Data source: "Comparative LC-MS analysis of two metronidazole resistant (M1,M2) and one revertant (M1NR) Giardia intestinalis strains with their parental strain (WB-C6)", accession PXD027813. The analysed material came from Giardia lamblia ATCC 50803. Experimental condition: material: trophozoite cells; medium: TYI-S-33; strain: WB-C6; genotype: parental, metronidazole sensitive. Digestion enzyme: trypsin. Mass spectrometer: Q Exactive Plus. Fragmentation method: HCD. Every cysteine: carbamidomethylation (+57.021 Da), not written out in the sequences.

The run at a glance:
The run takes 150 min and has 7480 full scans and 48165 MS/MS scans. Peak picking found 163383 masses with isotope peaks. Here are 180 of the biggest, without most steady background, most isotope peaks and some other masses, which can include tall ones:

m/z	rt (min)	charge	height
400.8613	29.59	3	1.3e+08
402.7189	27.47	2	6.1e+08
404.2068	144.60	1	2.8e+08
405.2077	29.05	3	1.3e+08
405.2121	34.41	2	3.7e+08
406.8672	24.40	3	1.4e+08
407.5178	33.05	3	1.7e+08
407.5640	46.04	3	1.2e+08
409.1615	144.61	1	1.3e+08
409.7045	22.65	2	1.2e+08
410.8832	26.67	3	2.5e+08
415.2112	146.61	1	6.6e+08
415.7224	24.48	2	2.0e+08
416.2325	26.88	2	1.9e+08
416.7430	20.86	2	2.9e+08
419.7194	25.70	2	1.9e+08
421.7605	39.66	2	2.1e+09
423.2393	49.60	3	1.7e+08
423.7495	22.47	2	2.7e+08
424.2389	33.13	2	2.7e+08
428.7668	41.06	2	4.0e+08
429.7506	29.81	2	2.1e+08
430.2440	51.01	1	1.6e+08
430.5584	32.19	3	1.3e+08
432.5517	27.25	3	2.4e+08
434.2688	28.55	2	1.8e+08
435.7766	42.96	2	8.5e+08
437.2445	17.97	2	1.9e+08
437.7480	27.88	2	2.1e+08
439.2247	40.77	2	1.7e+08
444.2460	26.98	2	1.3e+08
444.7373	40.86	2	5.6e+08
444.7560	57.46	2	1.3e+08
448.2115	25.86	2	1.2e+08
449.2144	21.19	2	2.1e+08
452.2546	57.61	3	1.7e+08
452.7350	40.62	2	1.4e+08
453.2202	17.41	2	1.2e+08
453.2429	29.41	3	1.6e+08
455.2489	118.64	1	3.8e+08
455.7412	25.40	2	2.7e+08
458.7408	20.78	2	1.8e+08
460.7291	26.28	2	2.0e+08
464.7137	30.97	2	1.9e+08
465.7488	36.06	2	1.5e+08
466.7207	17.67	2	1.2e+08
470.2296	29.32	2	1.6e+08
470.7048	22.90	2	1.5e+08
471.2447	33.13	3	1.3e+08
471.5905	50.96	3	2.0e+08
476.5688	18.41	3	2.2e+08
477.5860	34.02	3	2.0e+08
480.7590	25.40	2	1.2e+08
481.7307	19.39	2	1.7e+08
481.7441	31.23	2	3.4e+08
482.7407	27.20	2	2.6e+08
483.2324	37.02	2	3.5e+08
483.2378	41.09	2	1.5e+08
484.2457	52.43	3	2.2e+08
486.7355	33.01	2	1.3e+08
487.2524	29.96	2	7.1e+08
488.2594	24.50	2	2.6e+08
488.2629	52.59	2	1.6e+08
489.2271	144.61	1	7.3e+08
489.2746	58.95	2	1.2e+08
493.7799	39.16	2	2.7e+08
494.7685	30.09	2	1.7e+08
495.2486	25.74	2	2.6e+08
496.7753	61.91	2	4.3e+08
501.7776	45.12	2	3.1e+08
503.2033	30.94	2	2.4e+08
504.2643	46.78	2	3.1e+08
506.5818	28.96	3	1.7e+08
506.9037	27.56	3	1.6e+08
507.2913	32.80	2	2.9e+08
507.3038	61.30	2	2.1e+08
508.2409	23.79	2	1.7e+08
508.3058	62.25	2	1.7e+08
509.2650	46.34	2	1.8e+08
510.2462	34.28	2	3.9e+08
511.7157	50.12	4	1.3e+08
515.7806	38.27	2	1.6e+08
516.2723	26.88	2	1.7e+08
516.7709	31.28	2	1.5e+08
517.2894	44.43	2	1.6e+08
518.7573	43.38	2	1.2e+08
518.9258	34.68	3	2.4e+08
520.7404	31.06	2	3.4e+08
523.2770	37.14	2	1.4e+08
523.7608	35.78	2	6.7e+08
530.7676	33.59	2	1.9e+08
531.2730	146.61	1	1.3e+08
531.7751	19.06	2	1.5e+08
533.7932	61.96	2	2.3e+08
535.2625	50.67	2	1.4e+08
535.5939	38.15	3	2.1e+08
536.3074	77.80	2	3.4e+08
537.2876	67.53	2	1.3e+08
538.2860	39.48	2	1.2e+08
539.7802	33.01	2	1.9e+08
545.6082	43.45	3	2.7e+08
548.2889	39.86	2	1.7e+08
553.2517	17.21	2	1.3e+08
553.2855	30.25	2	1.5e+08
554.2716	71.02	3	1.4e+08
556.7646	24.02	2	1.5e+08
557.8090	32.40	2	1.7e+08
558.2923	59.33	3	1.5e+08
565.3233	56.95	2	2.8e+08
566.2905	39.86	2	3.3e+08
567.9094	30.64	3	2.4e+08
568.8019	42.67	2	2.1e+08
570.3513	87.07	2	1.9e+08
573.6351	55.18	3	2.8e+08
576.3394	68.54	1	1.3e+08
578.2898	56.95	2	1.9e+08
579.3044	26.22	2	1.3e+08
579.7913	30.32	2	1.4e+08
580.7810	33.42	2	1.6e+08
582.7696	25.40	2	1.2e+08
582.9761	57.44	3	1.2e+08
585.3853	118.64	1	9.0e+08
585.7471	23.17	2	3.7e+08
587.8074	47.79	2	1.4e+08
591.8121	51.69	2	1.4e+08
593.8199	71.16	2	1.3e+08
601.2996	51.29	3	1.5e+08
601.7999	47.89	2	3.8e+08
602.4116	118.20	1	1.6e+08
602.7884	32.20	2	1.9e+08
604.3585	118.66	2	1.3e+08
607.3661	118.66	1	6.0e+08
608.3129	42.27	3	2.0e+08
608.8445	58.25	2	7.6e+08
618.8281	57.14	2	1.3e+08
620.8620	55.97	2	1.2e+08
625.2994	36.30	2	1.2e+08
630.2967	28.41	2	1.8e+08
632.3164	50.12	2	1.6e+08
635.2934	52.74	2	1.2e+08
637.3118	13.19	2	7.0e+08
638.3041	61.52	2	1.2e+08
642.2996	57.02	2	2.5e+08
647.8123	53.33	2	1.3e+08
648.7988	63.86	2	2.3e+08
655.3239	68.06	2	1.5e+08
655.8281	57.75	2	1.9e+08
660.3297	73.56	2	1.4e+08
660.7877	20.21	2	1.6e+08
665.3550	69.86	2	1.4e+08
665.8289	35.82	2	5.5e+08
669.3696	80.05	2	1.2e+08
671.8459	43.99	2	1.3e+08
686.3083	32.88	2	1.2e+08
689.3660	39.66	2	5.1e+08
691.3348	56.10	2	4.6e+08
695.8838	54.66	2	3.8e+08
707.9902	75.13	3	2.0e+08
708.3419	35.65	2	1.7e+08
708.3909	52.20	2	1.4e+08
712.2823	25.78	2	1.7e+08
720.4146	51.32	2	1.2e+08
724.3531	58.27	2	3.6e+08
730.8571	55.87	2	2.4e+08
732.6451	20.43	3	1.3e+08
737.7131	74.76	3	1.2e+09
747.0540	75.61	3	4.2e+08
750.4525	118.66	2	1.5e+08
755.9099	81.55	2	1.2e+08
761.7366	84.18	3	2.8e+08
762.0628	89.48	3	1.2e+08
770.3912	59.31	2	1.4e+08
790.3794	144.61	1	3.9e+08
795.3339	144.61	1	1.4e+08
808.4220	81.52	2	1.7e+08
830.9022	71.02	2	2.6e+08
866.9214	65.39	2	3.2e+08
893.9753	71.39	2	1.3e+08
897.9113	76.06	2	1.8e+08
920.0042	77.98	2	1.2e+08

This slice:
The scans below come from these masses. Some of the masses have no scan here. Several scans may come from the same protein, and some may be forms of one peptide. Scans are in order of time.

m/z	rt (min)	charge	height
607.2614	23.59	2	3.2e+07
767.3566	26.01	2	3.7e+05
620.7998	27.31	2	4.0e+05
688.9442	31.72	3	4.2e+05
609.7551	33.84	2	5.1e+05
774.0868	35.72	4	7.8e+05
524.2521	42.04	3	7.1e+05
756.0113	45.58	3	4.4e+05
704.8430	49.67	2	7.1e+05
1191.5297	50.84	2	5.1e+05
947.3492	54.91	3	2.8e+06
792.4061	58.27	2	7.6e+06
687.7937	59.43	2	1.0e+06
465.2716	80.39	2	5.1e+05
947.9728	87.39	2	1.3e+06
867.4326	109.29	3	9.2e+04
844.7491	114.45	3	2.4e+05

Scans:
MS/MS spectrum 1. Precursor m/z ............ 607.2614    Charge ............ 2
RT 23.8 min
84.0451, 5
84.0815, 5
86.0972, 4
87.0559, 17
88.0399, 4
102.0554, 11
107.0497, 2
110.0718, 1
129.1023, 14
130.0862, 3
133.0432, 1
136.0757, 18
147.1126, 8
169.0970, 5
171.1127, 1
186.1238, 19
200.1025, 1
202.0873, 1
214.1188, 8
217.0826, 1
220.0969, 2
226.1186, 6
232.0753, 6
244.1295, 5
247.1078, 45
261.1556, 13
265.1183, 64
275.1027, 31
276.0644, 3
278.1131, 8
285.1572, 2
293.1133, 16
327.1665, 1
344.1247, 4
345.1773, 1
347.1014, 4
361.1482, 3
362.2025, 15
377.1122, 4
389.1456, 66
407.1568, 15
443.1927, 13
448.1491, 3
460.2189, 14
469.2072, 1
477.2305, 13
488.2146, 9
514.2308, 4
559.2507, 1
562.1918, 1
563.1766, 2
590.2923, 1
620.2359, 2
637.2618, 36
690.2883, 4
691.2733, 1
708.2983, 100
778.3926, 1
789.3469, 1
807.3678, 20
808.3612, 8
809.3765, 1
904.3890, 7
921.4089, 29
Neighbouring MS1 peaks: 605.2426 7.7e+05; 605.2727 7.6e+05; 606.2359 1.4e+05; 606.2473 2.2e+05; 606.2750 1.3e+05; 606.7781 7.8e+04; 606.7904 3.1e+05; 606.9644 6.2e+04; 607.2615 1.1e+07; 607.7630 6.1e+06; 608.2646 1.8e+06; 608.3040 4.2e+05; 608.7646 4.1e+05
Interpreted peaks: y1 147.1126, y2 261.1556, y3 362.2025, y4 477.2305, y5 637.2618, y6 708.2983, y7 807.3678, y8 921.4089, b2 293.1133, b3 407.1568, y1-H2O 129.1023, y1-NH3 130.0862, y2-NH3 244.1295, y3-NH3 345.1773, y5-NH3 620.2359, y6-H2O 690.2883, y6-NH3 691.2733, y8-NH3 904.3890, b2-H2O 275.1027, b3-H2O 389.1456, b4-H2O 488.2146, b5-H2O 559.2507, a1 102.0554, a2 265.1183, int VA 171.1127, int NV-CO 186.1238, int NV 214.1188, int DT 217.0826, int AC 232.0753, int CD 276.0644, int YN 278.1131, int NVA 285.1572, int ACD 347.1014, int CDT 377.1122, int ACDT 448.1491, immonium E-H2O 84.0451, immonium K-NH3 84.0815, immonium N 87.0559, immonium D 88.0399, immonium C(cam) 133.0432, immonium Y 136.0757
Potential peptides:
1. EYNVACDTNK, 0.99

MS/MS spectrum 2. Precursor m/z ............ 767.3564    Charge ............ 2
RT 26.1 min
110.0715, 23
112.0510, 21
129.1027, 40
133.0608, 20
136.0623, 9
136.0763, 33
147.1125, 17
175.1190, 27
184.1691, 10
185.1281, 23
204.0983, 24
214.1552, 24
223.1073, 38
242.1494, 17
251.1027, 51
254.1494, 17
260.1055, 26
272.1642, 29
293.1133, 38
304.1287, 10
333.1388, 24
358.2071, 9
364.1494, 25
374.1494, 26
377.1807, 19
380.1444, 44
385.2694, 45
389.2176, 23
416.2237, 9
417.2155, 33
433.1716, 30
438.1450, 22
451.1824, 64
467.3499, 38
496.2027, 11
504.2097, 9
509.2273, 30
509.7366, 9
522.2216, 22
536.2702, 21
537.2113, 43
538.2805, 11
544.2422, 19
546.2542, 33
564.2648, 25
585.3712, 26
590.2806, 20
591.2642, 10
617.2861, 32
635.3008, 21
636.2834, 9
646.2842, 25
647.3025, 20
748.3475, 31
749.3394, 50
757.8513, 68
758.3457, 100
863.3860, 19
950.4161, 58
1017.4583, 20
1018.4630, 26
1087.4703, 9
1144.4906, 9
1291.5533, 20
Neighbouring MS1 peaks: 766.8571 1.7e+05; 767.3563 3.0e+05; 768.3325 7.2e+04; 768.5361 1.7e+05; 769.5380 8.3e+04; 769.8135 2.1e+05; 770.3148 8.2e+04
Interpreted peaks: y1 175.1190, y4 416.2237, y6 590.2806, y7 647.3025, y8 748.3475, y9 863.3860, y10 950.4161, y11 1087.4703, y11++ 544.2422, y12 1144.4906, y13 1291.5533, y13++ 646.2842, b2 242.1494, b3 389.2176, a2 214.1552, prec-H2O++ 757.8513, prec-NH3++ 758.3457, int TGSS 333.1388, immonium H 110.0715
Potential peptides:
1. QIFGHSDTGSSPSGR picked at isotope +1, 0.99

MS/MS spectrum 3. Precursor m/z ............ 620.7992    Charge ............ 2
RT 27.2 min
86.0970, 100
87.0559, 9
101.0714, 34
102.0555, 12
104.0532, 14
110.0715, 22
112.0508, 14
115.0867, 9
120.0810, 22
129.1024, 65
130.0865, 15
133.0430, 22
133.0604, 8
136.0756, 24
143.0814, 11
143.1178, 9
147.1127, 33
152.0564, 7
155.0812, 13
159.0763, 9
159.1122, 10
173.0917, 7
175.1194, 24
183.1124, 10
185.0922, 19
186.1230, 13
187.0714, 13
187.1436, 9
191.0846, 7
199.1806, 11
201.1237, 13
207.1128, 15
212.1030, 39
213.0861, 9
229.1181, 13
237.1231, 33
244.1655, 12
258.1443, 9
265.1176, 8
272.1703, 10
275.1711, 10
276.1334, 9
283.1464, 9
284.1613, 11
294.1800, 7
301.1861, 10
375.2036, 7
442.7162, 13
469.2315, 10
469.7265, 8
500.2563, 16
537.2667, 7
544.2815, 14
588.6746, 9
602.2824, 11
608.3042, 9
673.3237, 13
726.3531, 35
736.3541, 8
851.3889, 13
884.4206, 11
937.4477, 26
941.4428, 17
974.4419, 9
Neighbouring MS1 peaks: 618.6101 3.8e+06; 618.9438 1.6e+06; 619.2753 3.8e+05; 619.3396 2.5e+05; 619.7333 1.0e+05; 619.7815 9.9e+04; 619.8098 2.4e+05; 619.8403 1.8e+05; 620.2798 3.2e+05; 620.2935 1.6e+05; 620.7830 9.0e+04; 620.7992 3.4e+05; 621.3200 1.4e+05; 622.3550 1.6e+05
Interpreted peaks: y1 175.1194, y2 272.1703, y5 544.2815, y6 673.3237, y8 884.4206, y8++ 442.7162, y9 941.4428, b2 187.0714, a2 159.0763, immonium L/I 86.0970, immonium N 87.0559, immonium Q 101.0714, immonium E 102.0555
Potential peptides:
1. DALGPNESGQPR, 0.99

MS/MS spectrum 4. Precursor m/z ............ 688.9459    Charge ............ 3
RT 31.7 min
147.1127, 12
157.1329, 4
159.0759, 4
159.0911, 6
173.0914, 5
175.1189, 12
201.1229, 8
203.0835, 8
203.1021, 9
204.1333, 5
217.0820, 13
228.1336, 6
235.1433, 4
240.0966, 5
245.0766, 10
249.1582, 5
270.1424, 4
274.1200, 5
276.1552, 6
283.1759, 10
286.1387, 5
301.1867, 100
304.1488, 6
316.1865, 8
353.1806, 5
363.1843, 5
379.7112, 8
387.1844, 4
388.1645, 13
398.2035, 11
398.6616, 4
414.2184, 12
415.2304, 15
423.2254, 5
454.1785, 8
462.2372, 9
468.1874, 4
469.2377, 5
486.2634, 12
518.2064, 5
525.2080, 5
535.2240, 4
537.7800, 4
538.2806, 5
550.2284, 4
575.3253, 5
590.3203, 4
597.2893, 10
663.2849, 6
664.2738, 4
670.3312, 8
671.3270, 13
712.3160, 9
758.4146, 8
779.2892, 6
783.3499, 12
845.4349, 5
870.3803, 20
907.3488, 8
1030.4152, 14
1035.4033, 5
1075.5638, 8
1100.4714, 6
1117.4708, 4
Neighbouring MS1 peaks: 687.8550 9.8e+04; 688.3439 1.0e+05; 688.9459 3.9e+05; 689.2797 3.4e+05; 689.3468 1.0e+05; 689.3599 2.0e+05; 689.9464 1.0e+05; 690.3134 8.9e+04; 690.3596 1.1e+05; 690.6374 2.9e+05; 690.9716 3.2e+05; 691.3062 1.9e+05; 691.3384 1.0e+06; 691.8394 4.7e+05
Interpreted peaks: y1 147.1127, y2 276.1552, y3 363.1843, y5 597.2893, y6 712.3160, y7 783.3499, y8 870.3803, y9 1030.4152, b2 245.0766, b4++ 240.0966, b5 550.2284, b6 664.2738, b7 779.2892, b8 907.3488, b8++ 454.1785, b9 1035.4033, b9++ 518.2064, y3-H2O++ 173.0914, a2 217.0820, int PHAND 535.2240, int PHANDQ 663.2849
Potential peptides:
1. DEPHANDQQCSADSFSEK, 0.99

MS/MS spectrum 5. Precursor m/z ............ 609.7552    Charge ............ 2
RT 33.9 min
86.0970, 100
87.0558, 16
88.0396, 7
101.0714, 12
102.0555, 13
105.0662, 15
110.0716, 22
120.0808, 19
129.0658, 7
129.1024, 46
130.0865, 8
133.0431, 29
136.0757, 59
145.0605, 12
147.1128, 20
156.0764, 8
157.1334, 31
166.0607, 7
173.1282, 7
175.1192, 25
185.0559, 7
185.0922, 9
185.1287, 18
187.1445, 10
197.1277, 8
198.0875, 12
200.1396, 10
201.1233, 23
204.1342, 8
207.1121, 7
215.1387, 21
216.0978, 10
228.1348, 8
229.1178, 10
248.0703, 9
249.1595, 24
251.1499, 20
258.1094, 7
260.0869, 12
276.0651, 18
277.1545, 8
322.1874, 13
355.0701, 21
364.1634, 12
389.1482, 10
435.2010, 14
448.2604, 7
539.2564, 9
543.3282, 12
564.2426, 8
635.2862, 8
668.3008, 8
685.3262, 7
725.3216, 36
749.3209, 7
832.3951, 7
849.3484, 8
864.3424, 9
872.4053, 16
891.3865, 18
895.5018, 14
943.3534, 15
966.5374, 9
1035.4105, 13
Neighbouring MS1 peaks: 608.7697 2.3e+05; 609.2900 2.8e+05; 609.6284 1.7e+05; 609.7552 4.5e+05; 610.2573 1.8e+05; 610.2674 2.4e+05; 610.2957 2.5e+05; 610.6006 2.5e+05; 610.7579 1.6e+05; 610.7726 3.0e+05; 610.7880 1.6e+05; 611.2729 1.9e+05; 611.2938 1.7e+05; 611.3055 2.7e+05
Interpreted peaks: y1 175.1192, y4 539.2564, y5 668.3008, y6 725.3216, b2 145.0605, b3 260.0869, immonium N 87.0558, immonium D 88.0396, immonium E 102.0555, immonium F 120.0808, immonium Y 136.0757
Potential peptides:
1. SGDSFGEYNSR, 0.99

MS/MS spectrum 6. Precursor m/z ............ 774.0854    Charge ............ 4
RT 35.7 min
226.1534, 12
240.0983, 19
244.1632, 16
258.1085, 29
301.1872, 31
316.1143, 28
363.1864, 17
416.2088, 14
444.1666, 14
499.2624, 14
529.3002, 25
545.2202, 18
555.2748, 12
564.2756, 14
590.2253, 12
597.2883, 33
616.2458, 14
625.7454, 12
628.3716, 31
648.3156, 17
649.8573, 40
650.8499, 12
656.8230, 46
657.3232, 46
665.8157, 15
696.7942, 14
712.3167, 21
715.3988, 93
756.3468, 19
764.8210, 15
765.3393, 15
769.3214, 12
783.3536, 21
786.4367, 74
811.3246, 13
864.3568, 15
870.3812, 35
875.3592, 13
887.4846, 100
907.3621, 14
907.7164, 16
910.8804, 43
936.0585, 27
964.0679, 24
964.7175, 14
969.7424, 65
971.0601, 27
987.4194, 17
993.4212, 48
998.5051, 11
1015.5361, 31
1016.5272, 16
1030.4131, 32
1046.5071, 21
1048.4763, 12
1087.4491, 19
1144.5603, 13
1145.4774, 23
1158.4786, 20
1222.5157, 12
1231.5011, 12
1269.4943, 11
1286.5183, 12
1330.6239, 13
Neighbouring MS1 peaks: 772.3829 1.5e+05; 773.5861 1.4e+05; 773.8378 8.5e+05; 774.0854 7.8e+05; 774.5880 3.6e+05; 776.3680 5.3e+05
Interpreted peaks: y3 363.1864, y5 597.2883, y6 712.3167, y7 783.3536, y8 870.3812, y9 1030.4131, y10 1158.4786, y11 1286.5183, y16++ 910.8804, y20++ 1145.4774, y25+++ 936.0585, y26+++ 969.7424, y27+++ 993.4212, y7-H2O 765.3393, y11-NH3 1269.4943, y22-NH3++ 1222.5157, prec-NH3++++ 769.3214, int EEG 316.1143
Potential peptides:
1. IATSEEGNPKDEPHANDQQCSADSFSEK picked at isotope +2, 0.85

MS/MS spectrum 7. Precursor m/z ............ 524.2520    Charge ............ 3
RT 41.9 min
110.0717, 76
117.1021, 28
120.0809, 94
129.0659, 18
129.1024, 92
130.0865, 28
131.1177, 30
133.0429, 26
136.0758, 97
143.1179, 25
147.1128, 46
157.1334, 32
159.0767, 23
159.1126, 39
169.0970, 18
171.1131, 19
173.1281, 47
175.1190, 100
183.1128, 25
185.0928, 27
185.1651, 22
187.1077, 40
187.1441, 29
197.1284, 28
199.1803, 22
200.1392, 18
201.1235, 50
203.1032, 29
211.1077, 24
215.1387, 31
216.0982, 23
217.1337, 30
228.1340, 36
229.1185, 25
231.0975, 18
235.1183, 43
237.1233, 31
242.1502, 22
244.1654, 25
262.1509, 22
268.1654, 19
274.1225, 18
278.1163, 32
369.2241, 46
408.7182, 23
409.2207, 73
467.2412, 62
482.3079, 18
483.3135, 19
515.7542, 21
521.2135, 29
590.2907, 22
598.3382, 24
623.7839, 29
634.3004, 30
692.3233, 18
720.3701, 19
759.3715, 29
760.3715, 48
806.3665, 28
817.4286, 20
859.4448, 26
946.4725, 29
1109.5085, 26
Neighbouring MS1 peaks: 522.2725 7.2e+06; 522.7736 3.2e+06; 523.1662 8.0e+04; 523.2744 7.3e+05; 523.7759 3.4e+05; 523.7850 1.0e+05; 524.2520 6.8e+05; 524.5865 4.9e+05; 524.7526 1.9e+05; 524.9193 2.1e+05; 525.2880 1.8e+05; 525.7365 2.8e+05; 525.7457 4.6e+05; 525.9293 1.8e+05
Interpreted peaks: y1 175.1190, y4 521.2135, y5 634.3004, y9 1109.5085, y10++ 623.7839, b2 228.1340, b2-NH3 211.1077, a2 200.1392, immonium H 110.0717, immonium F 120.0809, immonium C(cam) 133.0429
Potential peptides:
1. VQPHEQFALDCAR, 0.99

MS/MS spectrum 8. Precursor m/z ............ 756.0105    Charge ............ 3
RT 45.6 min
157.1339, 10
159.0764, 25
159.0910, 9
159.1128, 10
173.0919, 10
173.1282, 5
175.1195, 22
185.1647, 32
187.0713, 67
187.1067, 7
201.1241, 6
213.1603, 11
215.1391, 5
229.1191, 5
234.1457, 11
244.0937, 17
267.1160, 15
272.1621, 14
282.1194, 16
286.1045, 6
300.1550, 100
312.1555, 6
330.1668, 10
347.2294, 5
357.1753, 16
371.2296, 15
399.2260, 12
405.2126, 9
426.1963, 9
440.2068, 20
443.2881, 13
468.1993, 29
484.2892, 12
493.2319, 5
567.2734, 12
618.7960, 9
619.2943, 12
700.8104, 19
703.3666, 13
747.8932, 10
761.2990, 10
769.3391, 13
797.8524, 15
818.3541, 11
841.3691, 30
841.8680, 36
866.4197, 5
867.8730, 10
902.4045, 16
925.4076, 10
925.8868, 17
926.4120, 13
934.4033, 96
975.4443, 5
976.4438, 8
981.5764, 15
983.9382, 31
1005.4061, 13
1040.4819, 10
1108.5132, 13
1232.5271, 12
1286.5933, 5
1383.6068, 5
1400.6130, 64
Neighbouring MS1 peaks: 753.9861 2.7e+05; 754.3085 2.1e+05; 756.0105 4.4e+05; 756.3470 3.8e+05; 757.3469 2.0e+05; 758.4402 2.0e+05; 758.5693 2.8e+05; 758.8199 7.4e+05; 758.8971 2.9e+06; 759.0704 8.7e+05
Interpreted peaks: y2 234.1457, y3 347.2294, y4 484.2892, y7 902.4045, y10 1232.5271, y12 1400.6130, y12++ 700.8104, y13++ 769.3391, y14++ 797.8524, y15++ 841.3691, y16++ 934.4033, y17++ 983.9382, y18++ 1040.4819, b2 187.0713, b3 300.1550, b4 399.2260, b8 866.4197, y16-H2O++ 925.4076, y16-NH3++ 925.8868, b15-H2O++ 818.3541, a2 159.0764, a3 272.1621, a4 371.2296, int LS-CO 173.1282, int LV-CO 185.1647, int LS 201.1241, int LV 213.1603, int NE 244.0937, int SGH 282.1194, int WSGH 468.1993, immonium W 159.0910, y15++ isotope 841.8680
Potential peptides:
1. GELVWSGHPASNECEEHLSK, 0.99

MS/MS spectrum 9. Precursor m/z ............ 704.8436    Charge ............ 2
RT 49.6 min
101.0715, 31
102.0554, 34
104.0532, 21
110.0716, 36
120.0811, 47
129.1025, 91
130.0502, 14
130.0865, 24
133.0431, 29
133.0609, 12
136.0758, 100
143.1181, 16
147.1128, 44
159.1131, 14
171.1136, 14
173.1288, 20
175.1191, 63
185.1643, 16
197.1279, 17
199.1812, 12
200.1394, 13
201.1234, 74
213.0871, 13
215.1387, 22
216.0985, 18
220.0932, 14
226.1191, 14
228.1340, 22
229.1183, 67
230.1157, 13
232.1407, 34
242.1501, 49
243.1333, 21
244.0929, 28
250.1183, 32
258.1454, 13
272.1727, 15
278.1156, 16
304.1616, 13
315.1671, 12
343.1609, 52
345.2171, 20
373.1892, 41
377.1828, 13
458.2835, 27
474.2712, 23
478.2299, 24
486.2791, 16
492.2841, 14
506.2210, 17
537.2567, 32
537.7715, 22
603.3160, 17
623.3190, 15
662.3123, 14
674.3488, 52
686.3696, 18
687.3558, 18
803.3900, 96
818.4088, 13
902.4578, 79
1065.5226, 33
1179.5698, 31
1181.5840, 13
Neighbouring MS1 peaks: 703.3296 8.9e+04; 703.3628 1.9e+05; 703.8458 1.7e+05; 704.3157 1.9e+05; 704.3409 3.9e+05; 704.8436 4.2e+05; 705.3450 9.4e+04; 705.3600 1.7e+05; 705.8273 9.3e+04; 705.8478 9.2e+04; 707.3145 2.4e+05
Interpreted peaks: y1 175.1191, y2 304.1616, y4 474.2712, y5 603.3160, y6 674.3488, y7 803.3900, y8 902.4578, y9 1065.5226, y10 1179.5698, b2 229.1183, b3 343.1609, b4 506.2210, a2 201.1234, a3 315.1671, a4 478.2299, int NYV 377.1828, immonium E 102.0554, immonium Y 136.0758
Potential peptides:
1. VENYVEAEAVER picked at isotope +1, 0.99

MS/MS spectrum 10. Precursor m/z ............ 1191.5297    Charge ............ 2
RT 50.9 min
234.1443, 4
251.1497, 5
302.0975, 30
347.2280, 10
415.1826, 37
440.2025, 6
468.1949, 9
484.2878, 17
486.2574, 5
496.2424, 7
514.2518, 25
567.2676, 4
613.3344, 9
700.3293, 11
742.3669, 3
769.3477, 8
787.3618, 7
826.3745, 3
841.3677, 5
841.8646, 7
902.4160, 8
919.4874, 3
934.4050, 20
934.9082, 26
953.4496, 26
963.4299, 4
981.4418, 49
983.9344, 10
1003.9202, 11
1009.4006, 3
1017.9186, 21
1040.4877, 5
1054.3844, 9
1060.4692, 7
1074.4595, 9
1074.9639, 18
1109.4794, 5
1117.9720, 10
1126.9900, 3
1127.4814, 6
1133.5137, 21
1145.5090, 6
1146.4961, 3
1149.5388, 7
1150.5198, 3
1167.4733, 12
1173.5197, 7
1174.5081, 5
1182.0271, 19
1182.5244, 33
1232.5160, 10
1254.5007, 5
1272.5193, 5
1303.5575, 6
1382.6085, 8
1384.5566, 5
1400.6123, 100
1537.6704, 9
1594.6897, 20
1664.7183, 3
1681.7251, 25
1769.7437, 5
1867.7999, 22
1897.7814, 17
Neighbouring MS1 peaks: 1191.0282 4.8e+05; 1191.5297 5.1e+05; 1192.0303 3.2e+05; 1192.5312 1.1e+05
Interpreted peaks: y2 234.1443, y3 347.2280, y4 484.2878, y5 613.3344, y6 742.3669, y7 902.4160, y10 1232.5160, y11 1303.5575, y12 1400.6123, y13 1537.6704, y13++ 769.3477, y14 1594.6897, y15 1681.7251, y15++ 841.3677, y16 1867.7999, y16++ 934.4050, y17++ 983.9344, y18++ 1040.4877, y20++ 1133.5137, b3 302.0975, b4 415.1826, b5 514.2518, b6 700.3293, b7 787.3618, b9 981.4418, b11 1149.5388, b17 1897.7814, b18++ 1017.9186, b19++ 1074.4595, b20++ 1117.9720, y9-H2O 1127.4814, y12-H2O 1382.6085, y15-NH3 1664.7183, b5-H2O 496.2424, b8-H2O 826.3745, b9-H2O 963.4299, b18-NH3++ 1009.4006, a5 486.2574, a9 953.4496, prec-H2O++ 1182.0271, prec-NH3++ 1182.5244, int HL 251.1497, y15++ isotope 841.8646, y16++ isotope 934.9082, b19++ isotope 1074.9639
Potential peptides:
1. DGELVWSGHPASNECEEHLSK picked at isotope +1, 0.99

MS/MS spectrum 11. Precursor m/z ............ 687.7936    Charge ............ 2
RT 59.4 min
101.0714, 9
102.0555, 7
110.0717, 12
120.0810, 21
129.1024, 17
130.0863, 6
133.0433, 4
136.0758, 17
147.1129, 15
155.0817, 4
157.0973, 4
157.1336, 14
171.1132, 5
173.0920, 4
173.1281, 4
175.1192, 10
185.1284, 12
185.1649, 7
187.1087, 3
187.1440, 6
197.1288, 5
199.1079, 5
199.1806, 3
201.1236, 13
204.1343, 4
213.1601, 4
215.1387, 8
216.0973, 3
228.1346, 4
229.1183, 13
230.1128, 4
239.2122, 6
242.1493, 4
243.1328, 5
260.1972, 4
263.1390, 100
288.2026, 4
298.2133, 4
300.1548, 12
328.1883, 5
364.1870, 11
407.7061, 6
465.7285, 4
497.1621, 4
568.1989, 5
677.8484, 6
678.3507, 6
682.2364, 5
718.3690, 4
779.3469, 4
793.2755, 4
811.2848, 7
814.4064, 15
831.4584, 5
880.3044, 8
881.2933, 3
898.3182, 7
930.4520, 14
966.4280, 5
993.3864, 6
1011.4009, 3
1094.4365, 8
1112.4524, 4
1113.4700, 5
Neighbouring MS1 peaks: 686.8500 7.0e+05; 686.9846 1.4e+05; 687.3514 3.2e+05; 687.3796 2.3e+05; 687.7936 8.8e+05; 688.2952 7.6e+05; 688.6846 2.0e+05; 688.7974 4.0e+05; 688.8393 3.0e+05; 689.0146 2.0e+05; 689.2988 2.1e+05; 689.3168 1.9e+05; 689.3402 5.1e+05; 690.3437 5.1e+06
Interpreted peaks: y2 263.1390, y3 364.1870, b4 497.1621, b5 568.1989, b6 682.2364, b7 811.2848, b8 898.3182, b9 1011.4009, b10 1112.4524, b7-H2O 793.2755, b8-H2O 880.3044, b8-NH3 881.2933, b9-H2O 993.3864, b10-H2O 1094.4365, a1 102.0555, int TP-CO 171.1132, int SI-CO 173.1281, int IT-CO 187.1440, int IT-H2O 197.1288, int TP 199.1079, int SI 201.1236, int IT 215.1387, immonium H 110.0717, immonium F 120.0810
Potential peptides:
1. EDHDANESITPF, 0.99

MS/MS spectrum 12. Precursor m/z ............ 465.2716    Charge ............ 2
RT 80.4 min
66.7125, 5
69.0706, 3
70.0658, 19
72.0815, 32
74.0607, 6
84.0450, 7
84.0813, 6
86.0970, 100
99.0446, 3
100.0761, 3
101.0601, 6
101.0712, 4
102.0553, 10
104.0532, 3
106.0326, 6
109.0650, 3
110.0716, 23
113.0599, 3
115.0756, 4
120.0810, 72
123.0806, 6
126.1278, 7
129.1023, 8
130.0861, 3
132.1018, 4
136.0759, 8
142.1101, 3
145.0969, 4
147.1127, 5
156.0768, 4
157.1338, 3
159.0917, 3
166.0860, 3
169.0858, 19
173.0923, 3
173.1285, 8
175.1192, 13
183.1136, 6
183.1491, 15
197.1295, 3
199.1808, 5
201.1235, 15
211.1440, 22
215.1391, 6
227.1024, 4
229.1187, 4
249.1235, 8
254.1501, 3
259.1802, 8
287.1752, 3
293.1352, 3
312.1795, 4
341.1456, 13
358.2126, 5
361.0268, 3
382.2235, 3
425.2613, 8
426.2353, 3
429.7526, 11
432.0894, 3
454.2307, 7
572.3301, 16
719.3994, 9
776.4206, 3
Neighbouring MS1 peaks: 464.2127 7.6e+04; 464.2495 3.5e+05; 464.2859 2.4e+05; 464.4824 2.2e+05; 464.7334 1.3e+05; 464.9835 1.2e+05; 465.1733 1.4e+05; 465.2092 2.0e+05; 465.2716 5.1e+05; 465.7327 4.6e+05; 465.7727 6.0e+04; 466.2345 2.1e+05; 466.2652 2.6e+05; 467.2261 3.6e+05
Interpreted peaks: no ion series assigned
Potential peptides: unassigned

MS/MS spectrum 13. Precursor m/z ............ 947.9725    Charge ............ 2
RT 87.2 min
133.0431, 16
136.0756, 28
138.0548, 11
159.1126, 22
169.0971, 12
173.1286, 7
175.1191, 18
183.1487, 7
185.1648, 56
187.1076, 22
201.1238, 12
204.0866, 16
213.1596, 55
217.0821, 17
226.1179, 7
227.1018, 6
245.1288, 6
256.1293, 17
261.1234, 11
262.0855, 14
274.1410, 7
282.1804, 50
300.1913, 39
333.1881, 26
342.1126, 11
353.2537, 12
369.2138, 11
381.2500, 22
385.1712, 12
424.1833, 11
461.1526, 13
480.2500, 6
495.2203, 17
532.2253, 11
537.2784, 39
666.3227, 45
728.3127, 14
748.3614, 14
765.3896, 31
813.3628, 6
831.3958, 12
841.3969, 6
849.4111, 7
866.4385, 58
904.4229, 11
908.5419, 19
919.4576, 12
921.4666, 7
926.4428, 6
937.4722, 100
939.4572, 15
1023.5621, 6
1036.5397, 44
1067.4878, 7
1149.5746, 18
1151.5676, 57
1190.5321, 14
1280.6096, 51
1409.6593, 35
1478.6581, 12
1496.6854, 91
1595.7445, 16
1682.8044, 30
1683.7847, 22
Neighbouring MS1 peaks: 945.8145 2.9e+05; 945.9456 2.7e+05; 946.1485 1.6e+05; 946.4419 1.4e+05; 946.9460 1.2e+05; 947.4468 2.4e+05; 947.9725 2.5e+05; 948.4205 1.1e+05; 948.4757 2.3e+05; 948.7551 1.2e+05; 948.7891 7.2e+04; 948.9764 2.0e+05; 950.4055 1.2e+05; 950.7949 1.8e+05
Interpreted peaks: y1 175.1191, y3 333.1881, y5 537.2784, y6 666.3227, y7 765.3896, y8 866.4385, y9 937.4722, y10 1036.5397, y11 1151.5676, y12 1280.6096, y13 1409.6593, y14 1496.6854, y15 1595.7445, b2 213.1596, b3 300.1913, y7-NH3 748.3614, y8-NH3 849.4111, y9-H2O 919.4576, b3-H2O 282.1804, b4-H2O 381.2500, b8-H2O 841.3969, a2 185.1648, prec-NH3++ 939.4572, int VS-CO 159.1126, int VS-H2O 169.0971, int TV-CO 173.1286, int VS 187.1076, int TV 201.1238, int SE 217.0821, int SVS-H2O 256.1293, int SVS 274.1410, int SEED 461.1526
Potential peptides:
1. LVSVSEEDVATVEGFASR, 0.99

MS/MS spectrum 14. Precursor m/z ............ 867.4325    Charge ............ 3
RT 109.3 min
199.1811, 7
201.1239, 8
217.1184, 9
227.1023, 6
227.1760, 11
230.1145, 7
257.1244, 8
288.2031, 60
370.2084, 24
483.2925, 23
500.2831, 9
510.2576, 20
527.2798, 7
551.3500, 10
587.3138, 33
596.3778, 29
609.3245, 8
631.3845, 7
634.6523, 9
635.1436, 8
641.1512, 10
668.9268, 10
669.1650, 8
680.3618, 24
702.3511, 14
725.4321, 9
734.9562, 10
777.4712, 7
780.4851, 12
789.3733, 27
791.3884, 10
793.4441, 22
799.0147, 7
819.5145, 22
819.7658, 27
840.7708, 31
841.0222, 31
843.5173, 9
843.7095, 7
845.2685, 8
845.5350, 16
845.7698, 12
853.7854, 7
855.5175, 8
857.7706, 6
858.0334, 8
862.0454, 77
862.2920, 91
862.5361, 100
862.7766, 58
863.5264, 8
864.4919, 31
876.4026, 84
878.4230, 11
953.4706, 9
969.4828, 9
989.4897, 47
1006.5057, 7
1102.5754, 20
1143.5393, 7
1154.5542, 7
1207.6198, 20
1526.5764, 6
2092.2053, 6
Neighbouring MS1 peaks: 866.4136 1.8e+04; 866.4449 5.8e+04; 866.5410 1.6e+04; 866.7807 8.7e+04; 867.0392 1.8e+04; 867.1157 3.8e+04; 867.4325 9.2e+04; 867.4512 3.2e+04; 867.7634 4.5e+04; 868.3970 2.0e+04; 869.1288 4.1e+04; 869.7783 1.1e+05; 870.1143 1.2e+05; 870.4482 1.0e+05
Interpreted peaks: y4 510.2576, y5 609.3245, y6 680.3618, y7 793.4441, y8 864.4919, y11 1207.6198, b7 791.3884, b6-H2O 702.3511
Potential peptides:
1. KFSEDLAEQSSAVDDLALAVSEFK picked at isotope +1, 0.90

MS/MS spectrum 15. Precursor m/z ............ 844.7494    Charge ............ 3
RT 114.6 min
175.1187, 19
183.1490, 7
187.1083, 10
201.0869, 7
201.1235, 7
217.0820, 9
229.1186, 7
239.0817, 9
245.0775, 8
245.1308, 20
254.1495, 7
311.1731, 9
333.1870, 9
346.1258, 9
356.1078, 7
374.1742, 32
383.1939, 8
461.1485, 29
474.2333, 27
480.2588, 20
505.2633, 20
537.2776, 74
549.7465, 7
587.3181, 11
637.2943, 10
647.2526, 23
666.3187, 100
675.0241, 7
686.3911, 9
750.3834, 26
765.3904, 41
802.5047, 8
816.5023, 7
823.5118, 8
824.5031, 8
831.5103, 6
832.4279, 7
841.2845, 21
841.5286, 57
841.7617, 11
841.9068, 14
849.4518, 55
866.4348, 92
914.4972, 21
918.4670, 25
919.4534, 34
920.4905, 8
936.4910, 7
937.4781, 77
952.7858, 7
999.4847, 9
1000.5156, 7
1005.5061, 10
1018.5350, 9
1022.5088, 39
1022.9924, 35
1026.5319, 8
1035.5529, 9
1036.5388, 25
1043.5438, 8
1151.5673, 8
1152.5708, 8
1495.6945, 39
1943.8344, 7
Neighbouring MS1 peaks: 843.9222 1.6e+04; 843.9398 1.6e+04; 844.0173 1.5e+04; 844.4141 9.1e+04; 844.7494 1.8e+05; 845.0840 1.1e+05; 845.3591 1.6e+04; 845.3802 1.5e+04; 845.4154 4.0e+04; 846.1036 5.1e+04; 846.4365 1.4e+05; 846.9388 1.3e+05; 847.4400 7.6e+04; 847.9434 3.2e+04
Interpreted peaks: y1 175.1187, y3 333.1870, y4 480.2588, y5 537.2776, y6 666.3187, y7 765.3904, y7++ 383.1939, y8 866.4348, y9 937.4781, y10 1036.5388, y11 1151.5673, y16++ 841.9068, b4 474.2333, b5 637.2943, b6 750.3834, b7 849.4518, b8 936.4910, b9 1035.5529, b13 1495.6945, b7-NH3 832.4279, b8-H2O 918.4670, b8-NH3 919.4534, b9-NH3 1018.5350, int VS 187.1083, int TV 201.1235, int SE 217.0820, int VE 229.1186, int ED 245.0775, int PNV 311.1731, int SEE 346.1258, int SEED 461.1485, int PNVYL 587.3181, int PNVYLV 686.3911, y11 isotope 1152.5708
Potential peptides:
1. YPNVYLVSVSEEDVATVEGFASR picked at isotope +1, 0.99

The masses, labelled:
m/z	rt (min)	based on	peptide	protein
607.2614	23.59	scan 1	EYNVACDTNK	FixW protein (A8BDV4)
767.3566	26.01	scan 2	QIFGHSDTGSSPSGR picked at isotope +1	Kelch motif-containing protein (A8BG47)
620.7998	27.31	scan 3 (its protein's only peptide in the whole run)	DALGPNESGQPR	SEC7 domain-containing protein (A0A644F0J2) (rests on one peptide)
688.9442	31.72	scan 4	DEPHANDQQCSADSFSEK	Uncharacterized protein (A0A644F5D1)
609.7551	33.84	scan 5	SGDSFGEYNSR	Kelch motif-containing protein (A8BG47)
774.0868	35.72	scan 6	IATSEEGNPKDEPHANDQQCSADSFSEK picked at isotope +2	Uncharacterized protein (A0A644F5D1)
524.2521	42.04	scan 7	VQPHEQFALDCAR	Uncharacterized protein (A0A644F5D1)
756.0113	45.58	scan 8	GELVWSGHPASNECEEHLSK	FixW protein (A8BDV4)
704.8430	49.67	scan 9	VENYVEAEAVER picked at isotope +1	Uncharacterized protein (A0A644F5D1)
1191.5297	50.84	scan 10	DGELVWSGHPASNECEEHLSK picked at isotope +1	FixW protein (A8BDV4)
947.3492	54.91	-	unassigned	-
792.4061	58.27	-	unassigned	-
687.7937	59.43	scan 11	EDHDANESITPF	Kelch motif-containing protein (A8BG47)
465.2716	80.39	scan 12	unassigned	-
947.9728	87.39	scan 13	LVSVSEEDVATVEGFASR	FixW protein (A8BDV4)
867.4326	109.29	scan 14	KFSEDLAEQSSAVDDLALAVSEFK picked at isotope +1	Kelch motif-containing protein (A8BG47)
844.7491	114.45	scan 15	YPNVYLVSVSEEDVATVEGFASR picked at isotope +1	FixW protein (A8BDV4)

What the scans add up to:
- Scans 1, 8, 10, 13 and 15: 5 peptides of FixW protein (GL50803_006289, A8BDV4). These scans cover residues 49-71, 77-86 and 109-129 of its 133 residues.
- Scans 2, 5, 11 and 14: 4 peptides of Kelch motif-containing protein (GL50803_0016893, A8BG47). These scans cover residues 107-121, 409-419, 508-519 and 594-617 of its 930 residues.
- Scans 4, 6, 7 and 9: 4 peptides of Uncharacterized protein (GL50803_0090122, A0A644F5D1). These scans cover residues 162-174, 626-653 and 764-775 of its 2538 residues.